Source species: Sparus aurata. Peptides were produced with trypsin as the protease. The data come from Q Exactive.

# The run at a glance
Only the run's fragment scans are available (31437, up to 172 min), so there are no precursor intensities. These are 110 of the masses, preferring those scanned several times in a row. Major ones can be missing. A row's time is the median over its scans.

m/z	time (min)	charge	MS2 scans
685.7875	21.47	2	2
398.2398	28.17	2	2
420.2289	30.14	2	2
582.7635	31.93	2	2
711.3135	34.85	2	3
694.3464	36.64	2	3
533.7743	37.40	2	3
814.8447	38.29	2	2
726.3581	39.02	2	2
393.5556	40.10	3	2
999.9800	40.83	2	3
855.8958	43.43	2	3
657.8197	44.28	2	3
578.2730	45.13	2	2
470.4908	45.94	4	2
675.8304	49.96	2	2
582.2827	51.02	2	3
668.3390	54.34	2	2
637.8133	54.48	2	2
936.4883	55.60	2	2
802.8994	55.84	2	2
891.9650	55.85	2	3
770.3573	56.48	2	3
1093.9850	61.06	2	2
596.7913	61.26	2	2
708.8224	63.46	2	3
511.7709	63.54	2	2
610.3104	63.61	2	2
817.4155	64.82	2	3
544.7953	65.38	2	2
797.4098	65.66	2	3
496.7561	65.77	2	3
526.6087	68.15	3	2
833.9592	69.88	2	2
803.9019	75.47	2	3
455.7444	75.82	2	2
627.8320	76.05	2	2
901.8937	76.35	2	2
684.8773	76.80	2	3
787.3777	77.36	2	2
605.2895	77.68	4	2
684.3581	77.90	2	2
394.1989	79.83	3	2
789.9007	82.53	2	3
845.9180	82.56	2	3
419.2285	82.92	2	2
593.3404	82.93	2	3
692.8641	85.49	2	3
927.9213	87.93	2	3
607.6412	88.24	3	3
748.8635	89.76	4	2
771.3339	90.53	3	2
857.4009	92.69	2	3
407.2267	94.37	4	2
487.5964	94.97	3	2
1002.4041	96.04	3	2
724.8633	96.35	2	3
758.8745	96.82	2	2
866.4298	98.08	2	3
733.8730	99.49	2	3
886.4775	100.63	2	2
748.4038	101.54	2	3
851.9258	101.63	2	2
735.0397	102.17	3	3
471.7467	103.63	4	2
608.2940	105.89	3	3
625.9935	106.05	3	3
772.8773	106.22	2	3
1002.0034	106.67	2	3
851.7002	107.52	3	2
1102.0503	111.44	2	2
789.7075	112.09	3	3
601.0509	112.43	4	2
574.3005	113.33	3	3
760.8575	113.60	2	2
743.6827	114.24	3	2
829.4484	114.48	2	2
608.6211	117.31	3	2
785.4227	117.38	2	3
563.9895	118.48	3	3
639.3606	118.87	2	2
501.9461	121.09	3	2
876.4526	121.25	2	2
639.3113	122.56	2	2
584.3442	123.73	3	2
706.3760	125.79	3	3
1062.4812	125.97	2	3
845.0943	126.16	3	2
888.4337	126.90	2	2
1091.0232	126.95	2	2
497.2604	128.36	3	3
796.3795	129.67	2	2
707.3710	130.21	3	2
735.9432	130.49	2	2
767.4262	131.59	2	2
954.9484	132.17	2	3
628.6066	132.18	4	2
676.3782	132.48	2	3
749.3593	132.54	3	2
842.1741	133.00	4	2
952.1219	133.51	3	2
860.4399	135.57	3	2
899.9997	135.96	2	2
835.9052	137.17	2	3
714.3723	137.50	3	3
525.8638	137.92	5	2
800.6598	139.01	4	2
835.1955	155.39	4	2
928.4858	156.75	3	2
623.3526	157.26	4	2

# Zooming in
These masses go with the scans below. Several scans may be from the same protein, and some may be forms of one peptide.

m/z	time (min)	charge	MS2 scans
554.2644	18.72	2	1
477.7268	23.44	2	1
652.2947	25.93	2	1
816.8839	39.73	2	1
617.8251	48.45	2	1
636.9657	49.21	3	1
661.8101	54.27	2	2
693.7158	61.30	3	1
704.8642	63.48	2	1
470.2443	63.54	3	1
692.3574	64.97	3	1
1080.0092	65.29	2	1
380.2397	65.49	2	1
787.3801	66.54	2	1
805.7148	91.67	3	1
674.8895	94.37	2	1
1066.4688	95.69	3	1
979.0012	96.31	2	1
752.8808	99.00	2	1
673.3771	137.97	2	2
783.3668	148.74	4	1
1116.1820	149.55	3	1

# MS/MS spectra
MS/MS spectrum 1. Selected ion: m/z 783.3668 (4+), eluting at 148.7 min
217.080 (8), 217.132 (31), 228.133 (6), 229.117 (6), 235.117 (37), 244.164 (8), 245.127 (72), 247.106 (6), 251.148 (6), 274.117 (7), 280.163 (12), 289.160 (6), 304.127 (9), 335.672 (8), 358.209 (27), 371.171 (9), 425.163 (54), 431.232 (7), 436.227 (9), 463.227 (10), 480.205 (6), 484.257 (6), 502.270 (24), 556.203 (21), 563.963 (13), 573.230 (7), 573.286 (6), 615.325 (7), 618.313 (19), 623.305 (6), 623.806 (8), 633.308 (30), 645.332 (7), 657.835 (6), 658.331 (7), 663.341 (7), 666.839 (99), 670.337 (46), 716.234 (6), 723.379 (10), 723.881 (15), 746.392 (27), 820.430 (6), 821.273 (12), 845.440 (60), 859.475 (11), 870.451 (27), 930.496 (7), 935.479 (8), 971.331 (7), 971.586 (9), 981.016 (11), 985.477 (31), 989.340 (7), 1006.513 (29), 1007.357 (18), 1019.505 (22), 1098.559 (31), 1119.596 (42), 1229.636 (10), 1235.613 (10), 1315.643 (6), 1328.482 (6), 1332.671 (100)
Ion assignments:
289.160,y2 +NR
436.227,y3 +F
573.286,y4 +H
670.337,y5 +P
335.672,y5++
870.451,y7 +SL
985.477,y8 +D
1098.559,y9 +L
1235.613,y10 +H
618.313,y10++
1332.671,y11 +P
666.839,y11++
723.379,y12++ +I
845.440,y14++ +PF
563.963,y14+++
930.496,y16++ +GL
981.016,y17++ +T
821.273,b7
1007.357,b8 +W
1328.482,b11 +YTG
1315.643,y11-NH3
657.835,y11-H2O++
658.331,y11-NH3++
425.163,b4-H2O
556.203,b5-H2O
716.234,b6-H2O
989.340,b8-H2O
217.080,internal TD
217.132,internal PF-CO
229.117,internal LD
235.117,internal PH
245.127,internal PF
251.148,internal HL
274.117,internal SW
358.209,internal LPF
463.227,internal PHLD
663.341,internal PHLDSL
723.881,y12++ isotope
Assignment: EPTDMC(cam)SWYTGLPFIPHLDSLPHFNR, probability 0.99
Protein: G1 to S phase transition 1, like (gspt1l, A0A671V5N6)

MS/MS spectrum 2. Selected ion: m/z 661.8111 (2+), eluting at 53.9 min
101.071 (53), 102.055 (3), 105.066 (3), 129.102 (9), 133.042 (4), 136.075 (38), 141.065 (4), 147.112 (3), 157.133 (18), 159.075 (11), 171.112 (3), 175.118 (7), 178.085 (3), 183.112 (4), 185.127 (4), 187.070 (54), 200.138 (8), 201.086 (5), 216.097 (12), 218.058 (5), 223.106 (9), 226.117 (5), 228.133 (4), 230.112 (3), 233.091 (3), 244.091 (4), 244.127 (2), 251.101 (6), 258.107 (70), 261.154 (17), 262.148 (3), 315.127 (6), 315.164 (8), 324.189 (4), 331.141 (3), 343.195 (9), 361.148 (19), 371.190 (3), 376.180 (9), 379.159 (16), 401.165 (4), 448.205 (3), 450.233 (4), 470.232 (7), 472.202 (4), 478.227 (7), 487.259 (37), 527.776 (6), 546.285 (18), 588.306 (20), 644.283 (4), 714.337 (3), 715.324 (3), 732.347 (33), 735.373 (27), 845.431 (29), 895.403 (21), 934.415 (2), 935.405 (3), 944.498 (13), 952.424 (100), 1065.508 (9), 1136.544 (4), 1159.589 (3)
Ion assignments:
175.118,y1 +R
262.148,y2 +S
487.259,y4 +PQ
588.306,y5 +T
735.373,y6 +F
895.403,y7 +C(cam)
448.205,y7++
952.424,y8 +G
1065.508,y9 +I
1136.544,y10 +A
187.070,b2 +GE
258.107,b3 +A
371.190,b4 +I
470.232,y4-NH3
934.415,y8-H2O
935.405,y8-NH3
159.075,a2
230.112,a3
343.195,a4
157.133,internal AI-CO
171.112,internal IG
185.127,internal AI
201.086,internal EA
216.097,internal QS
218.058,internal GC(cam)
226.117,internal PQ
331.141,internal IGC(cam)
101.071,immonium Q
102.055,immonium E
133.042,immonium C(cam)
Assignment: GEAIGC(cam)FTPQSR, probability 0.99
Protein: Plakophilin 3a (PKP3, A0A671U4I6)

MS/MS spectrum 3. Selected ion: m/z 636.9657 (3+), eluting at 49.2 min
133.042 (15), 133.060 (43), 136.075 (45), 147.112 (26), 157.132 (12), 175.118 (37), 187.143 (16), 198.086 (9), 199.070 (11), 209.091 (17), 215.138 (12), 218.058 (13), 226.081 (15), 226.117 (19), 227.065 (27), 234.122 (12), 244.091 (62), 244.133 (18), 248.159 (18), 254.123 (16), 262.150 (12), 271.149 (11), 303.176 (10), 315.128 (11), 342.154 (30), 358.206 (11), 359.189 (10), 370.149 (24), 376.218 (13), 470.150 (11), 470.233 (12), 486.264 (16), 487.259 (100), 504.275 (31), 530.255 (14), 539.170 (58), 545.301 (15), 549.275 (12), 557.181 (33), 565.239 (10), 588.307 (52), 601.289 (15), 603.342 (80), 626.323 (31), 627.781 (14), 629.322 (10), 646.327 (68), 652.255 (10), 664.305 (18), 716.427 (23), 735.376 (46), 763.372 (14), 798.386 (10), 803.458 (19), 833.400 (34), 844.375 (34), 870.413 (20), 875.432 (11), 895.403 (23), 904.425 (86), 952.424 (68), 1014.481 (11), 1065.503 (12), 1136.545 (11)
Relative to scan 2, this peptide measures about 586.27 Da heavier. Shared peaks include that scan's y2, y4, y5, y6, y7, y8, y9 and y10. Moved by the same mass: that scan's b3 to 844.375 (b9 here).
Ion assignments:
175.118,y1 +R
262.150,y2 +S
487.259,y4 +PQ
244.133,y4++
588.307,y5 +T
735.376,y6 +F
895.403,y7 +C(cam)
952.424,y8 +G
1065.503,y9 +I
1136.545,y10 +A
833.400,y16++
244.091,b2 +DQ
315.128,b3 +A
844.375,b9
1014.481,b11 +IG
470.233,y4-NH3
359.189,y6-H2O++
226.081,b2-H2O
227.065,b2-NH3
133.042,immonium C(cam)
Assignment: DQASGKGEAIGC(cam)FTPQSR, probability 0.99
Protein: Plakophilin 3a (PKP3, A0A671U4I6)

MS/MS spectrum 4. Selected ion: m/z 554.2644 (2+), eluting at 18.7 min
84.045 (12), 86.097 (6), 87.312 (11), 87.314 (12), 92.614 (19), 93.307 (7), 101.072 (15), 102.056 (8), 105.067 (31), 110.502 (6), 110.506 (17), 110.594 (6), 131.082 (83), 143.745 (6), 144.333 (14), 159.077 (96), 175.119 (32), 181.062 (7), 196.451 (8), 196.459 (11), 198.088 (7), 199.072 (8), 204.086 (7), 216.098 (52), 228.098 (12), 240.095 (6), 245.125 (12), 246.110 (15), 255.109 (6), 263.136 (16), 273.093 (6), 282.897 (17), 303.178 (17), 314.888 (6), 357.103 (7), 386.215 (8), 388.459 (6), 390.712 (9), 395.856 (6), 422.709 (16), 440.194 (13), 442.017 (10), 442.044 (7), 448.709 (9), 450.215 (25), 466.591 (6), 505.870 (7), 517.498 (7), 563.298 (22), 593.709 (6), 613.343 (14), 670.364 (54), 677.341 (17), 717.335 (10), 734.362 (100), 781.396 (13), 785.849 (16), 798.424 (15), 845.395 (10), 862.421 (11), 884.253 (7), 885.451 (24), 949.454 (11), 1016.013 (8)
Ion assignments:
175.119,y1 +R
303.178,y2 +Q
450.215,y3 +M(ox)
563.298,y4 +L
677.341,y5 +N
734.362,y6 +G
862.421,y7 +Q
949.454,y8 +S
159.077,b2 +SA
246.110,b3 +S
386.215,y3-CH4SO
613.343,y5-CH4SO
670.364,y6-CH4SO
717.335,y6-NH3
798.424,y7-CH4SO
845.395,y7-NH3
885.451,y8-CH4SO
228.098,b3-H2O
131.082,a2
198.088,internal SQ-H2O
216.098,internal SQ
84.045,immonium Q-NH3
86.097,immonium L/I
101.072,immonium Q
Assignment: SASQGNLM(ox)QR, probability 0.99
Protein: Plakophilin 3a (PKP3, A0A671U4I6)

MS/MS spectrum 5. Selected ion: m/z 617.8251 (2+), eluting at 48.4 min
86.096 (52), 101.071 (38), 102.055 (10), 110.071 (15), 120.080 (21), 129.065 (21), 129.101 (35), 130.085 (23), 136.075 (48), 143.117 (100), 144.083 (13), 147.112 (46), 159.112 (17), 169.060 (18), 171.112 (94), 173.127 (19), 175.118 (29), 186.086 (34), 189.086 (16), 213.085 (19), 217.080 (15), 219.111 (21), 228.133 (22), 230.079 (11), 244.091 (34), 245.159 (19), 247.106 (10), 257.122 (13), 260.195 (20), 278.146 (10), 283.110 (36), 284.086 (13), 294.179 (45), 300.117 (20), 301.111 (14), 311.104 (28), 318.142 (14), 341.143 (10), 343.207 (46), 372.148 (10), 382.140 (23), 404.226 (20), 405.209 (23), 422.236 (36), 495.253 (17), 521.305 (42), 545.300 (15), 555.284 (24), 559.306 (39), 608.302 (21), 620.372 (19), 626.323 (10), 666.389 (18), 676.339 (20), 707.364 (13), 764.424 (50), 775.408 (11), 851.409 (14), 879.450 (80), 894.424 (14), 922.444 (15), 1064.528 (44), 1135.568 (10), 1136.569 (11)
Ion assignments:
147.112,y1 +K
294.179,y2 +F
422.236,y3 +Q
521.305,y4 +V
620.372,y5 +V
764.424,y7 +GS
879.450,y8 +D
1064.528,y10 +GQ
1135.568,y11 +A
171.112,b2 +VA
228.133,b3 +G
129.101,y1-H2O
130.085,y1-NH3
404.226,y3-H2O
405.209,y3-NH3
495.253,y9-H2O++
143.117,a2
129.065,internal AG
186.086,internal GQ
244.091,internal QD
257.122,internal AGQ
301.111,internal GQD
372.148,internal AGQD
101.071,immonium Q
120.080,immonium F
1136.569,y11 isotope
Assignment: VAGQDGSVVQFK, probability 0.99
Protein: Small ubiquitin-related modifier (A0A671XB22)

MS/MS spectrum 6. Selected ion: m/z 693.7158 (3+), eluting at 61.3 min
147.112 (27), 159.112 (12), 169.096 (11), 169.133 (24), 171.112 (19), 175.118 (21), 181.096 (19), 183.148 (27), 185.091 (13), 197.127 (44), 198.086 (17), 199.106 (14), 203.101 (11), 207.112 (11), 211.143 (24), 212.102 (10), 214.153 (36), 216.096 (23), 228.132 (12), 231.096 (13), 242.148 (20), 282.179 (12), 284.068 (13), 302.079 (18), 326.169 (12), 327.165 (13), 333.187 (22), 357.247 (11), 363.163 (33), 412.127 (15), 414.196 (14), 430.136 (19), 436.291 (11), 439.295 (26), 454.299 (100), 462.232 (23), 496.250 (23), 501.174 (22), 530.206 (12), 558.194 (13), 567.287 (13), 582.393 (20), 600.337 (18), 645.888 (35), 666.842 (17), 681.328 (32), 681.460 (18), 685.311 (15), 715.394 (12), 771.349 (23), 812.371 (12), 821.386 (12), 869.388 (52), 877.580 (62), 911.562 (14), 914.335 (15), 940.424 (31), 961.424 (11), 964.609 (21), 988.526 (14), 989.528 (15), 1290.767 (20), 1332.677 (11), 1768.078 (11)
Ion assignments:
147.112,y1 +K
357.247,y3 +PL
454.299,y4 +P
582.393,y5 +K
681.460,y6 +V
877.580,y8 +PV
439.295,y8++
964.609,y9 +S
1290.767,y12 +PTQ
645.888,y12++
242.148,b2 +QL
436.291,y4-H2O
326.169,b3-NH3
771.349,b7-H2O
869.388,b8-NH3
214.153,a2
327.165,internal PTQ
414.196,internal PTQS
Assignment: QLTEDTTPTQSPVVKPPLK, probability 0.99
Protein: Trichohyalin-like (LOC115581325, A0A671U6P6)

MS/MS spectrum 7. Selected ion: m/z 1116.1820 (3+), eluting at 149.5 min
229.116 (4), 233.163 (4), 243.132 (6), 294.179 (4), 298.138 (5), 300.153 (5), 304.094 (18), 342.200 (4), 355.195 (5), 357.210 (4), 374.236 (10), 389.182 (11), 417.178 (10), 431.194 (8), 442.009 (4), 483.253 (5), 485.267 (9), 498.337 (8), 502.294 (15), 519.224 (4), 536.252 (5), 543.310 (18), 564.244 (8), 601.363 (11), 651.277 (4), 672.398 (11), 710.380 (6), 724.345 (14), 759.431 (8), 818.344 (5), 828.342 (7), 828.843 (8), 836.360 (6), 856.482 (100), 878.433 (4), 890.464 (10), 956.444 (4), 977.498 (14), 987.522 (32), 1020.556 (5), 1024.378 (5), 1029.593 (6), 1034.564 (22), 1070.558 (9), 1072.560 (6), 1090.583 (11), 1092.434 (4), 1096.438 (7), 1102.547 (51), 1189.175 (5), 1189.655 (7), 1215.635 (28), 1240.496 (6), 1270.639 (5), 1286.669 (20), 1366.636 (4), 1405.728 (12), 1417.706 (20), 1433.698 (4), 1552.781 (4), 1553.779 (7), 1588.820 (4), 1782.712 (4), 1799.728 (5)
Ion assignments:
374.236,y3 +NLK
502.294,y4 +Q
601.363,y5 +V
672.398,y6 +A
759.431,y7 +S
856.482,y8 +P
987.522,y9 +M
1102.547,y10 +D
1215.635,y11 +L
1286.669,y12 +A
1433.698,y13 +M(ox)
304.094,b3 +GMD
417.178,b4 +I
564.244,b5 +F
651.277,b6 +S
836.360,b8 +GQ
1096.438,b10 +ME
1240.496,b12 +GS
1799.728,b18
357.210,y3-NH3
485.267,y4-NH3
818.344,b8-H2O
1782.712,b18-NH3
389.182,a4
536.252,a5
229.116,internal DI
300.153,internal ALD
355.195,internal PSAV
431.194,internal ALDM
483.253,internal PSAVQ
Assignment: GMDIFSGQMEGSMGNLSGIM(ox)ALDMPSAVQNLK with an M+1 precursor, probability 0.70; alternatively GMDIFSGQMEGSM(ox)GNLSGIMALDMPSAVQNLK with an M+1 precursor, probability 0.25
The site of the modification is ambiguous.
Protein: Plakophilin 3a (PKP3, A0A671U4I6)

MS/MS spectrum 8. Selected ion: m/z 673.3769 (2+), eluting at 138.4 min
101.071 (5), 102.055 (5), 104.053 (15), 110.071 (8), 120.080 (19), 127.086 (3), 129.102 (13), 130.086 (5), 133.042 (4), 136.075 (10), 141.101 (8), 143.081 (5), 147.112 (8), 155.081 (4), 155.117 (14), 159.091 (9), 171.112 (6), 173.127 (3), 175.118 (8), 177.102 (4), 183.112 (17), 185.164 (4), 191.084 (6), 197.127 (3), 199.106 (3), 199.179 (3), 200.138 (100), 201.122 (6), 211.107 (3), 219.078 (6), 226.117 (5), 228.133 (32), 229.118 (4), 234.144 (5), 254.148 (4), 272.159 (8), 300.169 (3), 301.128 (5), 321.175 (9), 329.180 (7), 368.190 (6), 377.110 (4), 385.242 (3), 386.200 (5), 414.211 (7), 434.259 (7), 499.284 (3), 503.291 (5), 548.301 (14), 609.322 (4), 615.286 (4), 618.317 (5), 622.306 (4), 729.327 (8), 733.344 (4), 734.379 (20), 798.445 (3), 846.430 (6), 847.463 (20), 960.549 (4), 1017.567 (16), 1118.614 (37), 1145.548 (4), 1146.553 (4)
Ion assignments:
147.112,y1 +K
234.144,y2 +S
321.175,y3 +S
434.259,y4 +L
548.301,y5 +N
734.379,y6 +W
847.463,y7 +L
960.549,y8 +I
1017.567,y9 +G
1118.614,y10 +T
228.133,b2 +NI
329.180,b3 +T
386.200,b4 +G
499.284,b5 +I
798.445,b7 +LW
129.102,y1-H2O
130.086,y1-NH3
211.107,b2-NH3
368.190,b4-H2O
200.138,a2
171.112,internal GI
173.127,internal LS-CO
183.112,internal LS-H2O
201.122,internal LS
254.148,internal ITG-H2O
272.159,internal ITG
300.169,internal LW
301.128,internal WN
385.242,internal ITGI
414.211,internal LWN
159.091,immonium W
Assignment: NITGILWNLSSK, probability 0.99
Protein: Plakophilin 3a (PKP3, A0A671U4I6)

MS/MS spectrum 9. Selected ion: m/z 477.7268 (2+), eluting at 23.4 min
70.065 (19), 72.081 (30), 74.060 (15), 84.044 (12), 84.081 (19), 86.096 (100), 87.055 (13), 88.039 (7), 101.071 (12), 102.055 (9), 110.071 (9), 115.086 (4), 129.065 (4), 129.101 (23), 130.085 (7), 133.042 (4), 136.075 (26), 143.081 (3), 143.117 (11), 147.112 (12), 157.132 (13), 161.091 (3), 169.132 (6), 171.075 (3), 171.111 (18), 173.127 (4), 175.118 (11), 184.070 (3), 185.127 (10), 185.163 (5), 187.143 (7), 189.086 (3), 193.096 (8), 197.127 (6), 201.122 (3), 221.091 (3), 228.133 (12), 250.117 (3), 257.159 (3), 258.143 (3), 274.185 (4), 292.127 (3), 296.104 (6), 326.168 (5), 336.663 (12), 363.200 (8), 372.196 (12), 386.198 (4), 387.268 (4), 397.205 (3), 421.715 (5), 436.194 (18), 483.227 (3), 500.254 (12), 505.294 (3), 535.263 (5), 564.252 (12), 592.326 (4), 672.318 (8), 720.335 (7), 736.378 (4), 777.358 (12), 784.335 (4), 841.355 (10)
Ion assignments:
175.118,y1 +R
436.194,y4 +GGM(ox)
564.252,y5 +Q
784.335,y7 +GY
841.355,y8 +G
171.111,b2 +LG
228.133,b3 +G
372.196,y4-CH4SO
500.254,y5-CH4SO
720.335,y7-CH4SO
777.358,y8-CH4SO
143.117,a2
84.044,immonium Q-NH3
86.096,immonium L/I
101.071,immonium Q
136.075,immonium Y
Assignment: LGGYQGGM(ox)R, probability 0.99
Protein: Plakophilin 3a (PKP3, A0A671U4I6)

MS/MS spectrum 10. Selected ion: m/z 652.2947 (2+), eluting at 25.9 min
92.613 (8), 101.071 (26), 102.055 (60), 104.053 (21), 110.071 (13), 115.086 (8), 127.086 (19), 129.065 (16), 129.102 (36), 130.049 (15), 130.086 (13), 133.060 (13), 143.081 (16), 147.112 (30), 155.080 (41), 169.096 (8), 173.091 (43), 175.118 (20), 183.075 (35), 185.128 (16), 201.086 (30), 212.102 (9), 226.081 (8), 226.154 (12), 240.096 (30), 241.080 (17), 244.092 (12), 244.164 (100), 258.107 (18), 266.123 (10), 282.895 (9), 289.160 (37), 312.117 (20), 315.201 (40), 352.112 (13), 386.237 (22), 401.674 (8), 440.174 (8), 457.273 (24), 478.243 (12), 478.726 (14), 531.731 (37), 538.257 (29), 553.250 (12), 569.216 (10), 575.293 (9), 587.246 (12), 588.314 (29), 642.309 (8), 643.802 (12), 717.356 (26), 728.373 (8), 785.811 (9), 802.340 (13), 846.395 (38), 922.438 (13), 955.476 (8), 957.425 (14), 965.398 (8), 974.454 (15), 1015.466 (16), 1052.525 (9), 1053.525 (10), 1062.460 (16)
Ion assignments:
147.112,y1 +K
244.164,y2 +P
315.201,y3 +A
386.237,y4 +A
457.273,y5 +A
588.314,y6 +M
717.356,y7 +E
846.395,y8 +E
974.454,y9 +Q
201.086,b2 +EA
129.102,y1-H2O
130.086,y1-NH3
226.154,y2-H2O
957.425,y9-NH3
478.726,y9-H2O++
183.075,b2-H2O
312.117,b3-H2O
440.174,b4-H2O
569.216,b5-H2O
102.055,a1
173.091,a2
115.086,internal AA-CO
143.081,internal AA
169.096,internal AP
240.096,internal EQ-H2O
258.107,internal EQ
101.071,immonium Q
104.053,immonium M
Assignment: EAEQEEMAAAPK, probability 0.99
Protein: Trichohyalin-like (LOC115581325, A0A671U6P6)

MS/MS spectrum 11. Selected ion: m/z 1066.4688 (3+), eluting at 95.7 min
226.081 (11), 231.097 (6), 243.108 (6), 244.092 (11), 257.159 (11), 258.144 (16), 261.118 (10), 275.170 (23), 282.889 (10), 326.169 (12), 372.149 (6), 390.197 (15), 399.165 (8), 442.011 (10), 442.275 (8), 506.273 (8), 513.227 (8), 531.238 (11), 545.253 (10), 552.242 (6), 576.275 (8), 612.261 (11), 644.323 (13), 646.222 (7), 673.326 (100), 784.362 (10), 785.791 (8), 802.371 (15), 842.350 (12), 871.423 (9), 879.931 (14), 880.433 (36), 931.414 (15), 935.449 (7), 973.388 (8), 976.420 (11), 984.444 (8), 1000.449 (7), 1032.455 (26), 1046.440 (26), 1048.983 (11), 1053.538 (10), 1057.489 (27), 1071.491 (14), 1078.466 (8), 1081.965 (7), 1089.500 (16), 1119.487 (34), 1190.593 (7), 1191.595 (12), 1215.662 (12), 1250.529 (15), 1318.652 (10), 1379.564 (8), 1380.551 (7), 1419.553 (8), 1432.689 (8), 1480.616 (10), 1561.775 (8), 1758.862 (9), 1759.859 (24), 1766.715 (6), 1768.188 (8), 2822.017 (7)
Ion assignments:
275.170,y2 +QK
390.197,y3 +D
576.275,y4 +W
673.326,y5 +P
802.371,y6 +E
931.414,y7 +E
1032.455,y8 +T
1119.487,y9 +S
1250.529,y10 +M
1379.564,y11 +E
1480.616,y12 +T
1766.715,y15 +NGD
545.253,b5
644.323,b6 +V
1089.500,b11
257.159,y2-H2O
258.144,y2-NH3
784.362,y6-H2O
1000.449,b10-H2O
1071.491,b11-H2O
226.081,internal EN-H2O
231.097,internal TE
244.092,internal EN
399.165,internal PWD
513.227,internal P(ox)VENG
Assignment: ISNTEVSESAAP(ox)VENGDTEMSTEEPWDQK with an M+1 precursor, probability 0.98
Protein: G1 to S phase transition 1, like (gspt1l, A0A671V5N6)

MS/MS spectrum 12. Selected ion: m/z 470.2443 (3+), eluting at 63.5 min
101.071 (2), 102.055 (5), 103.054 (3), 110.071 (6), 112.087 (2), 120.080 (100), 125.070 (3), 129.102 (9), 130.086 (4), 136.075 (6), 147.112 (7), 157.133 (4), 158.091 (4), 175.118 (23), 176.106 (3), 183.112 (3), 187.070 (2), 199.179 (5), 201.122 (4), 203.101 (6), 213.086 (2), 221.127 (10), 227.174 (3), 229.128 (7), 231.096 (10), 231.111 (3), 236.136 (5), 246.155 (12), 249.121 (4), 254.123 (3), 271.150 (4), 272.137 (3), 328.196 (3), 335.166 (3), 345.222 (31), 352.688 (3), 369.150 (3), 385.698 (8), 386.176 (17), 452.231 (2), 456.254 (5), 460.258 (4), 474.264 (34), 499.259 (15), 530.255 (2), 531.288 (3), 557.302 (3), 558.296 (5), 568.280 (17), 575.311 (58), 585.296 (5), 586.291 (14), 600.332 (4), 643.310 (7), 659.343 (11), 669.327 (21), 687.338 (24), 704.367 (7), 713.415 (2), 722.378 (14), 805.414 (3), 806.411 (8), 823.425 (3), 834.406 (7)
Ion assignments:
175.118,y1 +R
246.155,y2 +A
345.222,y3 +V
474.264,y4 +E
575.311,y5 +T
722.378,y6 +F
823.425,y7 +T
271.150,b2 +NR
386.176,b3 +D
499.259,b4 +L
586.291,b5 +S
687.338,b6 +T
834.406,b7 +F
158.091,y1-NH3
229.128,y2-NH3
328.196,y3-NH3
456.254,y4-H2O
557.302,y5-H2O
704.367,y6-H2O
352.688,y6-H2O++
805.414,y7-H2O
254.123,b2-NH3
369.150,b3-NH3
568.280,b5-H2O
669.327,b6-H2O
335.166,b6-H2O++
558.296,a5
659.343,a6
806.411,a7
183.112,internal LS-H2O
201.122,internal LS
203.101,internal TE-CO
213.086,internal TE-H2O
221.127,internal TF-CO
231.096,internal TE
231.111,internal TF-H2O
249.121,internal TF
102.055,immonium E
112.087,immonium R-NH3
120.080,immonium F
Assignment: NRDLSTFTEVAR, probability 0.99
Protein: Plakophilin 3a (PKP3, A0A671U4I6)

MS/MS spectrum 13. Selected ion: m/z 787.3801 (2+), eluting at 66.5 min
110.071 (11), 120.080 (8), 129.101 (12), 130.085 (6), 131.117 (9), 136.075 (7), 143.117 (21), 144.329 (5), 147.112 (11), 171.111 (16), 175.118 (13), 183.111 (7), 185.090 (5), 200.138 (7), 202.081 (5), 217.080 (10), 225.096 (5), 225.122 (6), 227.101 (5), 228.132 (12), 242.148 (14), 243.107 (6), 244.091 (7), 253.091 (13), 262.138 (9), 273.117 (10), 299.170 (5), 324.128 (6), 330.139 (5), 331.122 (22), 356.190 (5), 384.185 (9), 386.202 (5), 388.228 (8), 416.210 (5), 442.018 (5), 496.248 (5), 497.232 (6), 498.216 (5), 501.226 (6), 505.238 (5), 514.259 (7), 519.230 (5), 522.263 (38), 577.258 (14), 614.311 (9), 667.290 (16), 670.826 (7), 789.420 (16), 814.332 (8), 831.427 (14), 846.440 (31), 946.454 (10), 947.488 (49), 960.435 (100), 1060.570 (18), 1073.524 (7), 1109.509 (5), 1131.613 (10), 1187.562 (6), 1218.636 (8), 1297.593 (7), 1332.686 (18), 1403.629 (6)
Ion assignments:
147.112,y1 +K
262.138,y2 +D
577.258,y4 +WE
960.435,y8
1073.524,y9 +I
1187.562,y10 +N
1403.629,y12 +SE
171.111,b2 +AV
501.226,b5 +SEN
614.311,b6 +I
129.101,y1-H2O
130.085,y1-NH3
143.117,a2
331.122,internal SEN
384.185,internal PSAQ
Assignment: AVSENIPSAQWEDK, probability 0.99
Protein: Trichohyalin-like (LOC115581325, A0A671U6P6)

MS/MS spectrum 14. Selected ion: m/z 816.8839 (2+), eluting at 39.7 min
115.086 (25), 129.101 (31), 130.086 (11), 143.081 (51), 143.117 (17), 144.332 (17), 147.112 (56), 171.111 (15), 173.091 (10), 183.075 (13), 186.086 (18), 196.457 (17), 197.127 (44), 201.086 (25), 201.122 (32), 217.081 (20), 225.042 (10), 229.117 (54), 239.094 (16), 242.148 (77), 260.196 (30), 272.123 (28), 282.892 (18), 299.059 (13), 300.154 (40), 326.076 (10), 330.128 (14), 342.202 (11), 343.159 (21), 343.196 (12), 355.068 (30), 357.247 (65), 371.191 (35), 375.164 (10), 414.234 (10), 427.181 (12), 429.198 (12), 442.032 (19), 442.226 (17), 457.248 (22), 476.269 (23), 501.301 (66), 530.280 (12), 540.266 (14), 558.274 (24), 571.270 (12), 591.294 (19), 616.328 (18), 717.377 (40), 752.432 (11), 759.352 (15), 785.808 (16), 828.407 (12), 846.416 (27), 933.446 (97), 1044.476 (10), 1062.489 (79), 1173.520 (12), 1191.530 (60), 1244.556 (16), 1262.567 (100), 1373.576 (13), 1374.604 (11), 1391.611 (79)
Ion assignments:
147.112,y1 +K
260.196,y2 +I
357.247,y3 +P
501.301,y5 +GS
616.328,y6 +D
717.377,y7 +T
846.416,y8 +E
933.446,y9 +S
1062.489,y10 +E
1191.530,y11 +E
1262.567,y12 +A
1391.611,y13 +E
143.081,b2 +AA
242.148,b3 +V
371.191,b4 +E
442.226,b5 +A
571.270,b6 +E
129.101,y1-H2O
130.086,y1-NH3
828.407,y8-H2O
1044.476,y10-H2O
1173.520,y11-H2O
1244.556,y12-H2O
115.086,a2
343.196,a4
414.234,a5
143.117,internal AV-CO
171.111,internal AV
173.091,internal EA-CO
183.075,internal EA-H2O
201.086,internal EA
201.122,internal VE-CO
217.081,internal ES
229.117,internal VE
300.154,internal AVE
330.128,internal EAE
429.198,internal VEAE
Assignment: AAVEAEESETDGSPIK, probability 0.99
Protein: non-specific serine/threonine protein kinase (VRK1, A0A671XG79)

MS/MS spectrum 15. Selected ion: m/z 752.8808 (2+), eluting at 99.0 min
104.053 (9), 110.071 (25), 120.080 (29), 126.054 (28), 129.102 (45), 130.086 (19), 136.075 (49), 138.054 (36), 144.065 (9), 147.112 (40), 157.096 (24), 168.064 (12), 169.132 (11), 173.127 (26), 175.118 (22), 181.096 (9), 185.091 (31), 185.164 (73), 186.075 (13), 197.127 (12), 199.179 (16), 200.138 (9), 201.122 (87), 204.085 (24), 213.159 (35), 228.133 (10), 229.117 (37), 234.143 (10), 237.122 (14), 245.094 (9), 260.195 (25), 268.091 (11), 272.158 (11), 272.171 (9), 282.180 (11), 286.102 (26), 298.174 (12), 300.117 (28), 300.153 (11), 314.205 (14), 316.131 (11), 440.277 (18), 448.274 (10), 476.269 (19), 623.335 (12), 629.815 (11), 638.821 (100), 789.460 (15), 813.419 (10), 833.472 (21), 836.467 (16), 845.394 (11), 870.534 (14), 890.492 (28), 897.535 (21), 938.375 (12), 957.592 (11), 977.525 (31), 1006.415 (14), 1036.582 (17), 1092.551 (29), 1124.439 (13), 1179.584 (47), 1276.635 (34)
Ion assignments:
147.112,y1 +K
260.195,y2 +L
476.269,y4 +SE
623.335,y5 +F
833.472,y7 +PL
890.492,y8 +G
977.525,y9 +S
1092.551,y10 +D
1179.584,y11 +S
1276.635,y12 +P
638.821,y12++
229.117,b2 +VE
129.102,y1-H2O
130.086,y1-NH3
629.815,y12-H2O++
201.122,a2
298.174,a3
300.117,internal PSD
120.080,immonium F
Assignment: VEPSDSGPLFSELK, probability 0.99
Protein: non-specific serine/threonine protein kinase (VRK1, A0A671XG79)

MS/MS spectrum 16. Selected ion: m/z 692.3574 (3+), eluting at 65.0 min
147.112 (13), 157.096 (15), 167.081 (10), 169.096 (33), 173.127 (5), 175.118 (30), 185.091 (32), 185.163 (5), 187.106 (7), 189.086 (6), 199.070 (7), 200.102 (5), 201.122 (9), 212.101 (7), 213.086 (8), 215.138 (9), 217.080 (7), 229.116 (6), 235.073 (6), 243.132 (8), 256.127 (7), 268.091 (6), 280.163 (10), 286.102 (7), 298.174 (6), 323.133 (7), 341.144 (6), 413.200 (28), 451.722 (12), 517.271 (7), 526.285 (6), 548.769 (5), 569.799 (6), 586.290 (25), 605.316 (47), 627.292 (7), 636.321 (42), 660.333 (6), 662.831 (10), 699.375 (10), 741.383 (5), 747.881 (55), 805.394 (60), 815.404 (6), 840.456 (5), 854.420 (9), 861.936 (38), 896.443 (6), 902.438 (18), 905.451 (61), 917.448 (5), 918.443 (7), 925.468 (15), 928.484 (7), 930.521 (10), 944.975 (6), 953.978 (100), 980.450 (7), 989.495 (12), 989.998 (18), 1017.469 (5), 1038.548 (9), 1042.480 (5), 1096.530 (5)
Ion assignments:
175.118,y1 +R
741.383,y7
925.468,y9 +PS
569.799,y11++ +GR
605.316,y12++ +A
662.831,y13++ +D
747.881,y15++ +IG
805.394,y16++ +D
861.936,y17++ +L
905.451,y18++ +S
953.978,y19++ +P
636.321,y19+++
989.495,y20++ +A
169.096,b2 +PA
896.443,y18-H2O++
944.975,y19-H2O++
157.096,internal PS-CO
167.081,internal PS-H2O
173.127,internal SL-CO
185.091,internal PS
201.122,internal SL
229.116,internal LD
256.127,internal APS
280.163,internal PSL-H2O
298.174,internal PSL
413.200,internal PSLD
526.285,internal PSLDI
989.998,y20++ isotope
Assignment: PAPSLDIGDAGRPSPAAPTER, probability 0.99
Protein: Trichohyalin-like (LOC115581325, A0A671U6P6)

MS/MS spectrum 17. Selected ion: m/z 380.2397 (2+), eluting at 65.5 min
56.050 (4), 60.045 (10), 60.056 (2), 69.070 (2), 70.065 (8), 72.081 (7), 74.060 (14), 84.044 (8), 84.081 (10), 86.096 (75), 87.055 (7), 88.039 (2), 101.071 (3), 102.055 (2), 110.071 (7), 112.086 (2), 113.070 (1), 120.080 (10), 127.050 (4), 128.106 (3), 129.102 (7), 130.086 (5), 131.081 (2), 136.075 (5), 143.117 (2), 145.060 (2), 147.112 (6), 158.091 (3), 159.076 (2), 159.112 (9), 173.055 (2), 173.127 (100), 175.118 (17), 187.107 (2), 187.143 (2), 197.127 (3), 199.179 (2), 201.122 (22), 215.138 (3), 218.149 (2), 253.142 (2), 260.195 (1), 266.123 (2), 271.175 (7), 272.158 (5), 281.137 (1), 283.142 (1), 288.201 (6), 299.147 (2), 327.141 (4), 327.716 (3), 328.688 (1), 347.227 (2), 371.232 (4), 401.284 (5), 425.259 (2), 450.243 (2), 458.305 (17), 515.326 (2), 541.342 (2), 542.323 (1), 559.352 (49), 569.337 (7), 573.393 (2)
Ion assignments:
175.118,y1 +R
288.201,y2 +L
401.284,y3 +L
458.305,y4 +G
559.352,y5 +T
201.122,b2 +SL
158.091,y1-NH3
271.175,y2-NH3
541.342,y5-H2O
542.323,y5-NH3
327.716,y6-H2O++
60.045,a1
173.127,a2
371.232,prec-H2O++
131.081,internal TG-CO
159.076,internal TG
187.143,internal LT-CO
197.127,internal LT-H2O
215.138,internal LT
272.158,internal LTG
74.060,immonium T
86.096,immonium L/I
112.086,immonium R-NH3
Assignment: SLTGLLR, probability 0.99
Protein: Plakophilin 3a (PKP3, A0A671U4I6)

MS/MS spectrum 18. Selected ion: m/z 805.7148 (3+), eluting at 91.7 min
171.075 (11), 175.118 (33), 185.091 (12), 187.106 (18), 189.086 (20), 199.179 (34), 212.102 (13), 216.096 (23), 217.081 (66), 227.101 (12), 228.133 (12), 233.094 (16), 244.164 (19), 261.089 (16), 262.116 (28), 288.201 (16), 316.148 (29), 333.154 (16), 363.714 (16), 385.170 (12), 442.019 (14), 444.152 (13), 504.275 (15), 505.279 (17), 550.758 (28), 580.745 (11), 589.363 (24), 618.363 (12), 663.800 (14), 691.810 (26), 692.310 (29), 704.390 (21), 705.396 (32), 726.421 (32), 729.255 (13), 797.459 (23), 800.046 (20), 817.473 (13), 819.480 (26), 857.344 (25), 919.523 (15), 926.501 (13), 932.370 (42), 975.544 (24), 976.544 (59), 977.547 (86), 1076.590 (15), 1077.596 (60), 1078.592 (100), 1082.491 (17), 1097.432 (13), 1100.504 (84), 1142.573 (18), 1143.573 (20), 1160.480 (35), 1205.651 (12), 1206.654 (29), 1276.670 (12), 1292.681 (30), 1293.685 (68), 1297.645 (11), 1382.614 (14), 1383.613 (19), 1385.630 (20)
Ion assignments:
175.118,y1 +R
589.363,y5
726.421,y6 +H
363.714,y6++
797.459,y7 +A
926.501,y8 +E
1142.573,y10 +SE
932.370,b7
1160.480,b9 +VE
580.745,b9++
800.046,prec-NH3+++
1143.573,y10 isotope
Assignment: IRC(cam)EEEDVELSEEAHTVLTR, probability 0.90
Protein: RuvB-like helicase (RUVBL2, A0A671U7G8)

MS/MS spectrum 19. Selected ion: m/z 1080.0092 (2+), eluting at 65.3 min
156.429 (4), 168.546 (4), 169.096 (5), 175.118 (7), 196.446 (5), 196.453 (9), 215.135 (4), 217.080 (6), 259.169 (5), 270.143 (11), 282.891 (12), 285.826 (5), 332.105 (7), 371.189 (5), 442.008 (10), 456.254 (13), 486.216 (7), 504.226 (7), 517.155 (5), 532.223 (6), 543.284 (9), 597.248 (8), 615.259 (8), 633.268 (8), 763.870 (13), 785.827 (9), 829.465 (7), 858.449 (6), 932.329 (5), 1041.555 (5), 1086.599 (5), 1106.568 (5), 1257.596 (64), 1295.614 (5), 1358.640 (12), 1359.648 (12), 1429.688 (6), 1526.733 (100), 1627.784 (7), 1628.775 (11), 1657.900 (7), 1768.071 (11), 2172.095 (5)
Ion assignments:
175.118,y1 +R
456.254,y4 +PSP
543.284,y5 +S
1257.596,y12
1358.640,y13 +T
1429.688,y14 +A
1526.733,y15 +P
763.870,y15++
1627.784,y16 +T
217.080,b2 +TD
332.105,b3 +D
532.223,b5 +SL
633.268,b6 +T
615.259,b6-H2O
504.226,a5
169.096,internal PA
270.143,internal TPA
371.189,internal TPAT
1359.648,y13 isotope
1628.775,y16 isotope
Assignment: TDDSLTPATPSSESNLSPSPR, probability 0.99
Protein: Trichohyalin-like (LOC115581325, A0A671U6P6)

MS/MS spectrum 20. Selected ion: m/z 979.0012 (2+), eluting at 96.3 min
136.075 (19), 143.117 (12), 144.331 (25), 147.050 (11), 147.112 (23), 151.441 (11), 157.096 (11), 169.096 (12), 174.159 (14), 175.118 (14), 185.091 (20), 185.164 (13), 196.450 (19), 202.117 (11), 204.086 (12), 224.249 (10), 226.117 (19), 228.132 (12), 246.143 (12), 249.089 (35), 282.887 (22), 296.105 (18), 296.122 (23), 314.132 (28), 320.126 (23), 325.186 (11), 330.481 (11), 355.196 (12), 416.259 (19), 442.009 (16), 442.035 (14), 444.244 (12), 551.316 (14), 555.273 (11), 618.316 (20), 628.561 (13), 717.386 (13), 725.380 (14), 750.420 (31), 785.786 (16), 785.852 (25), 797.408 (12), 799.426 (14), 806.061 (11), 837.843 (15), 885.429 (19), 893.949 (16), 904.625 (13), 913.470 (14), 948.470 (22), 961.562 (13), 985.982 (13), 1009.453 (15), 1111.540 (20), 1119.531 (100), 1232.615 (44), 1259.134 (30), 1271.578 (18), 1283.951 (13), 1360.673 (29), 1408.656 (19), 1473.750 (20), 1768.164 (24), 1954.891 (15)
Ion assignments:
175.118,y1 +R
416.259,y4 +AVA
618.316,y6 +SD
717.386,y7 +V
948.470,y10 +GSS
1119.531,y12 +GN
1232.615,y13 +L
1360.673,y14 +Q
1473.750,y15 +I
893.949,y18++ +PSE
355.196,b4
725.380,b7 +EIQ
885.429,y18-NH3++
143.117,a2
296.122,internal PSE-H2O
314.132,internal PSE
555.273,internal PSEIQ
Assignment: GLPSEIQLGNGSSVSDAVAR, probability 0.99
Protein: Plakophilin 3a (PKP3, A0A671U4I6)

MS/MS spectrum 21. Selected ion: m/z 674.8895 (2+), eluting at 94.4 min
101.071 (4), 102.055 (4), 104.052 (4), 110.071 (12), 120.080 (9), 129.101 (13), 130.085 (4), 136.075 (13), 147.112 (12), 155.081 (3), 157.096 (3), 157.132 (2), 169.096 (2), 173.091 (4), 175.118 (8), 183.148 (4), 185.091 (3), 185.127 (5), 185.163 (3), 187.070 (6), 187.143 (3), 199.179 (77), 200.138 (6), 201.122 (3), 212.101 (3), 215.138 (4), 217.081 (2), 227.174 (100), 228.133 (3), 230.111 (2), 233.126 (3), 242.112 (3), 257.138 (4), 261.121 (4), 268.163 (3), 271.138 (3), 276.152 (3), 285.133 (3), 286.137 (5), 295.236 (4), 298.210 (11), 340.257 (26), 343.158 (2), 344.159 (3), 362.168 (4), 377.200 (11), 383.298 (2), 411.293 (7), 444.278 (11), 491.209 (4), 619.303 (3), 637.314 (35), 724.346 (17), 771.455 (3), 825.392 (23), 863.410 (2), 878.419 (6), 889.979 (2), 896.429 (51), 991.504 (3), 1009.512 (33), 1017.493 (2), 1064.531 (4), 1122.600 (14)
Ion assignments:
147.112,y1 +K
276.152,y2 +E
377.200,y3 +T
637.314,y5 +PY
724.346,y6 +S
825.392,y7 +T
896.429,y8 +A
1009.512,y9 +I
1122.600,y10 +I
227.174,b2 +LL
340.257,b3 +I
129.101,y1-H2O
130.085,y1-NH3
619.303,y5-H2O
878.419,y8-H2O
991.504,y9-H2O
199.179,a2
155.081,internal AT-H2O
157.096,internal SP-CO
157.132,internal IA-CO
173.091,internal AT
185.091,internal SP
185.127,internal IA
233.126,internal PY-CO
261.121,internal PY
286.137,internal TSP
298.210,internal IIA
344.159,internal PYT-H2O
362.168,internal PYT
411.293,internal LIIA
491.209,internal PYTE
102.055,immonium E
136.075,immonium Y
Assignment: LLIIATSPYTEK, probability 0.99
Protein: RuvB-like helicase (RUVBL2, A0A671U7G8)

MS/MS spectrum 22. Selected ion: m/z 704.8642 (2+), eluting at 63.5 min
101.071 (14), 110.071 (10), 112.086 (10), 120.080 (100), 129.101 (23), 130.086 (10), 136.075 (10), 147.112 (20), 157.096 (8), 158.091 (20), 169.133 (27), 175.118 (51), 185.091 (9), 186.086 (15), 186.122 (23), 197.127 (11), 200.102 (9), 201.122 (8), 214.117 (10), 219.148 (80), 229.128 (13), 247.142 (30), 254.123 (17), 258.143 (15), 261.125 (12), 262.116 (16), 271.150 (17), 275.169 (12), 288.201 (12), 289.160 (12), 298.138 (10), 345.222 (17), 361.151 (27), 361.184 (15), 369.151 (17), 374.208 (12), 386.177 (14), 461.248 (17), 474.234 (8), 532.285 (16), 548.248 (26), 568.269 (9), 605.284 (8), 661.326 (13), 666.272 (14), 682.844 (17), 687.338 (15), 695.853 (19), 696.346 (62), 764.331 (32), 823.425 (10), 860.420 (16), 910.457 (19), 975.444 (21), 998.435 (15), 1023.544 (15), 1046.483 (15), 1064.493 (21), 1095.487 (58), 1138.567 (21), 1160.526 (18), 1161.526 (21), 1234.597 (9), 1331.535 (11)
Same neutral mass as scan 12, in a different charge state and at about the same time. Recurring here: that scan's b2, b3, b6, y1, y3 and y7.
Ion assignments:
175.118,y1 +R
345.222,y3 +VA
823.425,y7
910.457,y8 +S
1023.544,y9 +L
1138.567,y10 +D
271.150,b2 +NR
386.177,b3 +D
687.338,b6 +LST
1064.493,b9 +FTE
1234.597,b11 +VA
158.091,y1-NH3
229.128,y2-NH3
254.123,b2-NH3
369.151,b3-NH3
1046.483,b9-H2O
695.853,prec-H2O++
696.346,prec-NH3++
112.086,immonium R-NH3
120.080,immonium F
Assignment: NRDLSTFTEVAR, probability 0.99
Protein: Plakophilin 3a (PKP3, A0A671U4I6)
Likely co-fragmented peptide: VFNADAQEAWQK/2 at m/z 703.84, with y1 147.112, b2 247.142, y2 275.169, b3 361.184, y3 461.248, y4 532.285, y5 661.326, y7 860.420, y8 975.444, y10 1160.526

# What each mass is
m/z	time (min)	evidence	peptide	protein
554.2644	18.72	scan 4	SASQGNLM(ox)QR	PKP3
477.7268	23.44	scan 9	LGGYQGGM(ox)R	PKP3
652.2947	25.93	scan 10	EAEQEEMAAAPK	Trichohyalin-like (A0A671U6P6)
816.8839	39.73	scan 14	AAVEAEESETDGSPIK	VRK1
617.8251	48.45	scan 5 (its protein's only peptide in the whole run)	VAGQDGSVVQFK	Small ubiquitin-related modifier (A0A671XB22) (rests on one peptide)
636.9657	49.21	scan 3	DQASGKGEAIGC(cam)FTPQSR	PKP3
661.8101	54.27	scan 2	GEAIGC(cam)FTPQSR	PKP3
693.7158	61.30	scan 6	QLTEDTTPTQSPVVKPPLK	Trichohyalin-like (A0A671U6P6)
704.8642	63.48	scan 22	NRDLSTFTEVAR	PKP3
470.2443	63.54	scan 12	NRDLSTFTEVAR	PKP3
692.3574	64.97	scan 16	PAPSLDIGDAGRPSPAAPTER	Trichohyalin-like (A0A671U6P6)
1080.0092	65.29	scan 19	TDDSLTPATPSSESNLSPSPR	Trichohyalin-like (A0A671U6P6)
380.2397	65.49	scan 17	SLTGLLR	PKP3
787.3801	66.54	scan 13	AVSENIPSAQWEDK	Trichohyalin-like (A0A671U6P6)
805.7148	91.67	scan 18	IRC(cam)EEEDVELSEEAHTVLTR	RUVBL2
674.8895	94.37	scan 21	LLIIATSPYTEK	RUVBL2
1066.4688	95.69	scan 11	ISNTEVSESAAP(ox)VENGDTEMSTEEPWDQK with an M+1 precursor	gspt1l
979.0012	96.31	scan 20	GLPSEIQLGNGSSVSDAVAR	PKP3
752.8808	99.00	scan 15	VEPSDSGPLFSELK	VRK1
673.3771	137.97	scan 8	NITGILWNLSSK	PKP3
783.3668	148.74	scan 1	EPTDMC(cam)SWYTGLPFIPHLDSLPHFNR	gspt1l
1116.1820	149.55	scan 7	GMDIFSGQMEGSMGNLSGIM(ox)ALDMPSAVQNLK with an M+1 precursor (site uncertain)	PKP3

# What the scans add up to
- Scans 1 and 11: 2 peptides of G1 to S phase transition 1, like (gspt1l, A0A671V5N6). These scans cover residues 70-98 and 348-373 of its 576 residues.
- Scans 2, 3, 4, 7, 8, 9, 12, 17, 20 and 22: 9 peptides of Plakophilin 3a (PKP3, A0A671U4I6). These scans cover residues 22-41, 154-162, 319-328, 347-378, 471-482, 606-623, 630-641 and 721-727 of its 847 residues.
- Scans 6, 10, 13, 16 and 19: 5 peptides of Trichohyalin-like (LOC115581325, A0A671U6P6). These scans cover residues 150-170, 400-418, 589-602, 677-688 and 1551-1571 of its 1775 residues.
- Scans 14 and 15: 2 peptides of non-specific serine/threonine protein kinase (VRK1, A0A671XG79). These scans cover residues 72-85 and 360-375 of its 438 residues.
- Scans 18 and 21: 2 peptides of RuvB-like helicase (RUVBL2, A0A671U7G8). These scans cover residues 356-367 and 375-394 of its 465 residues.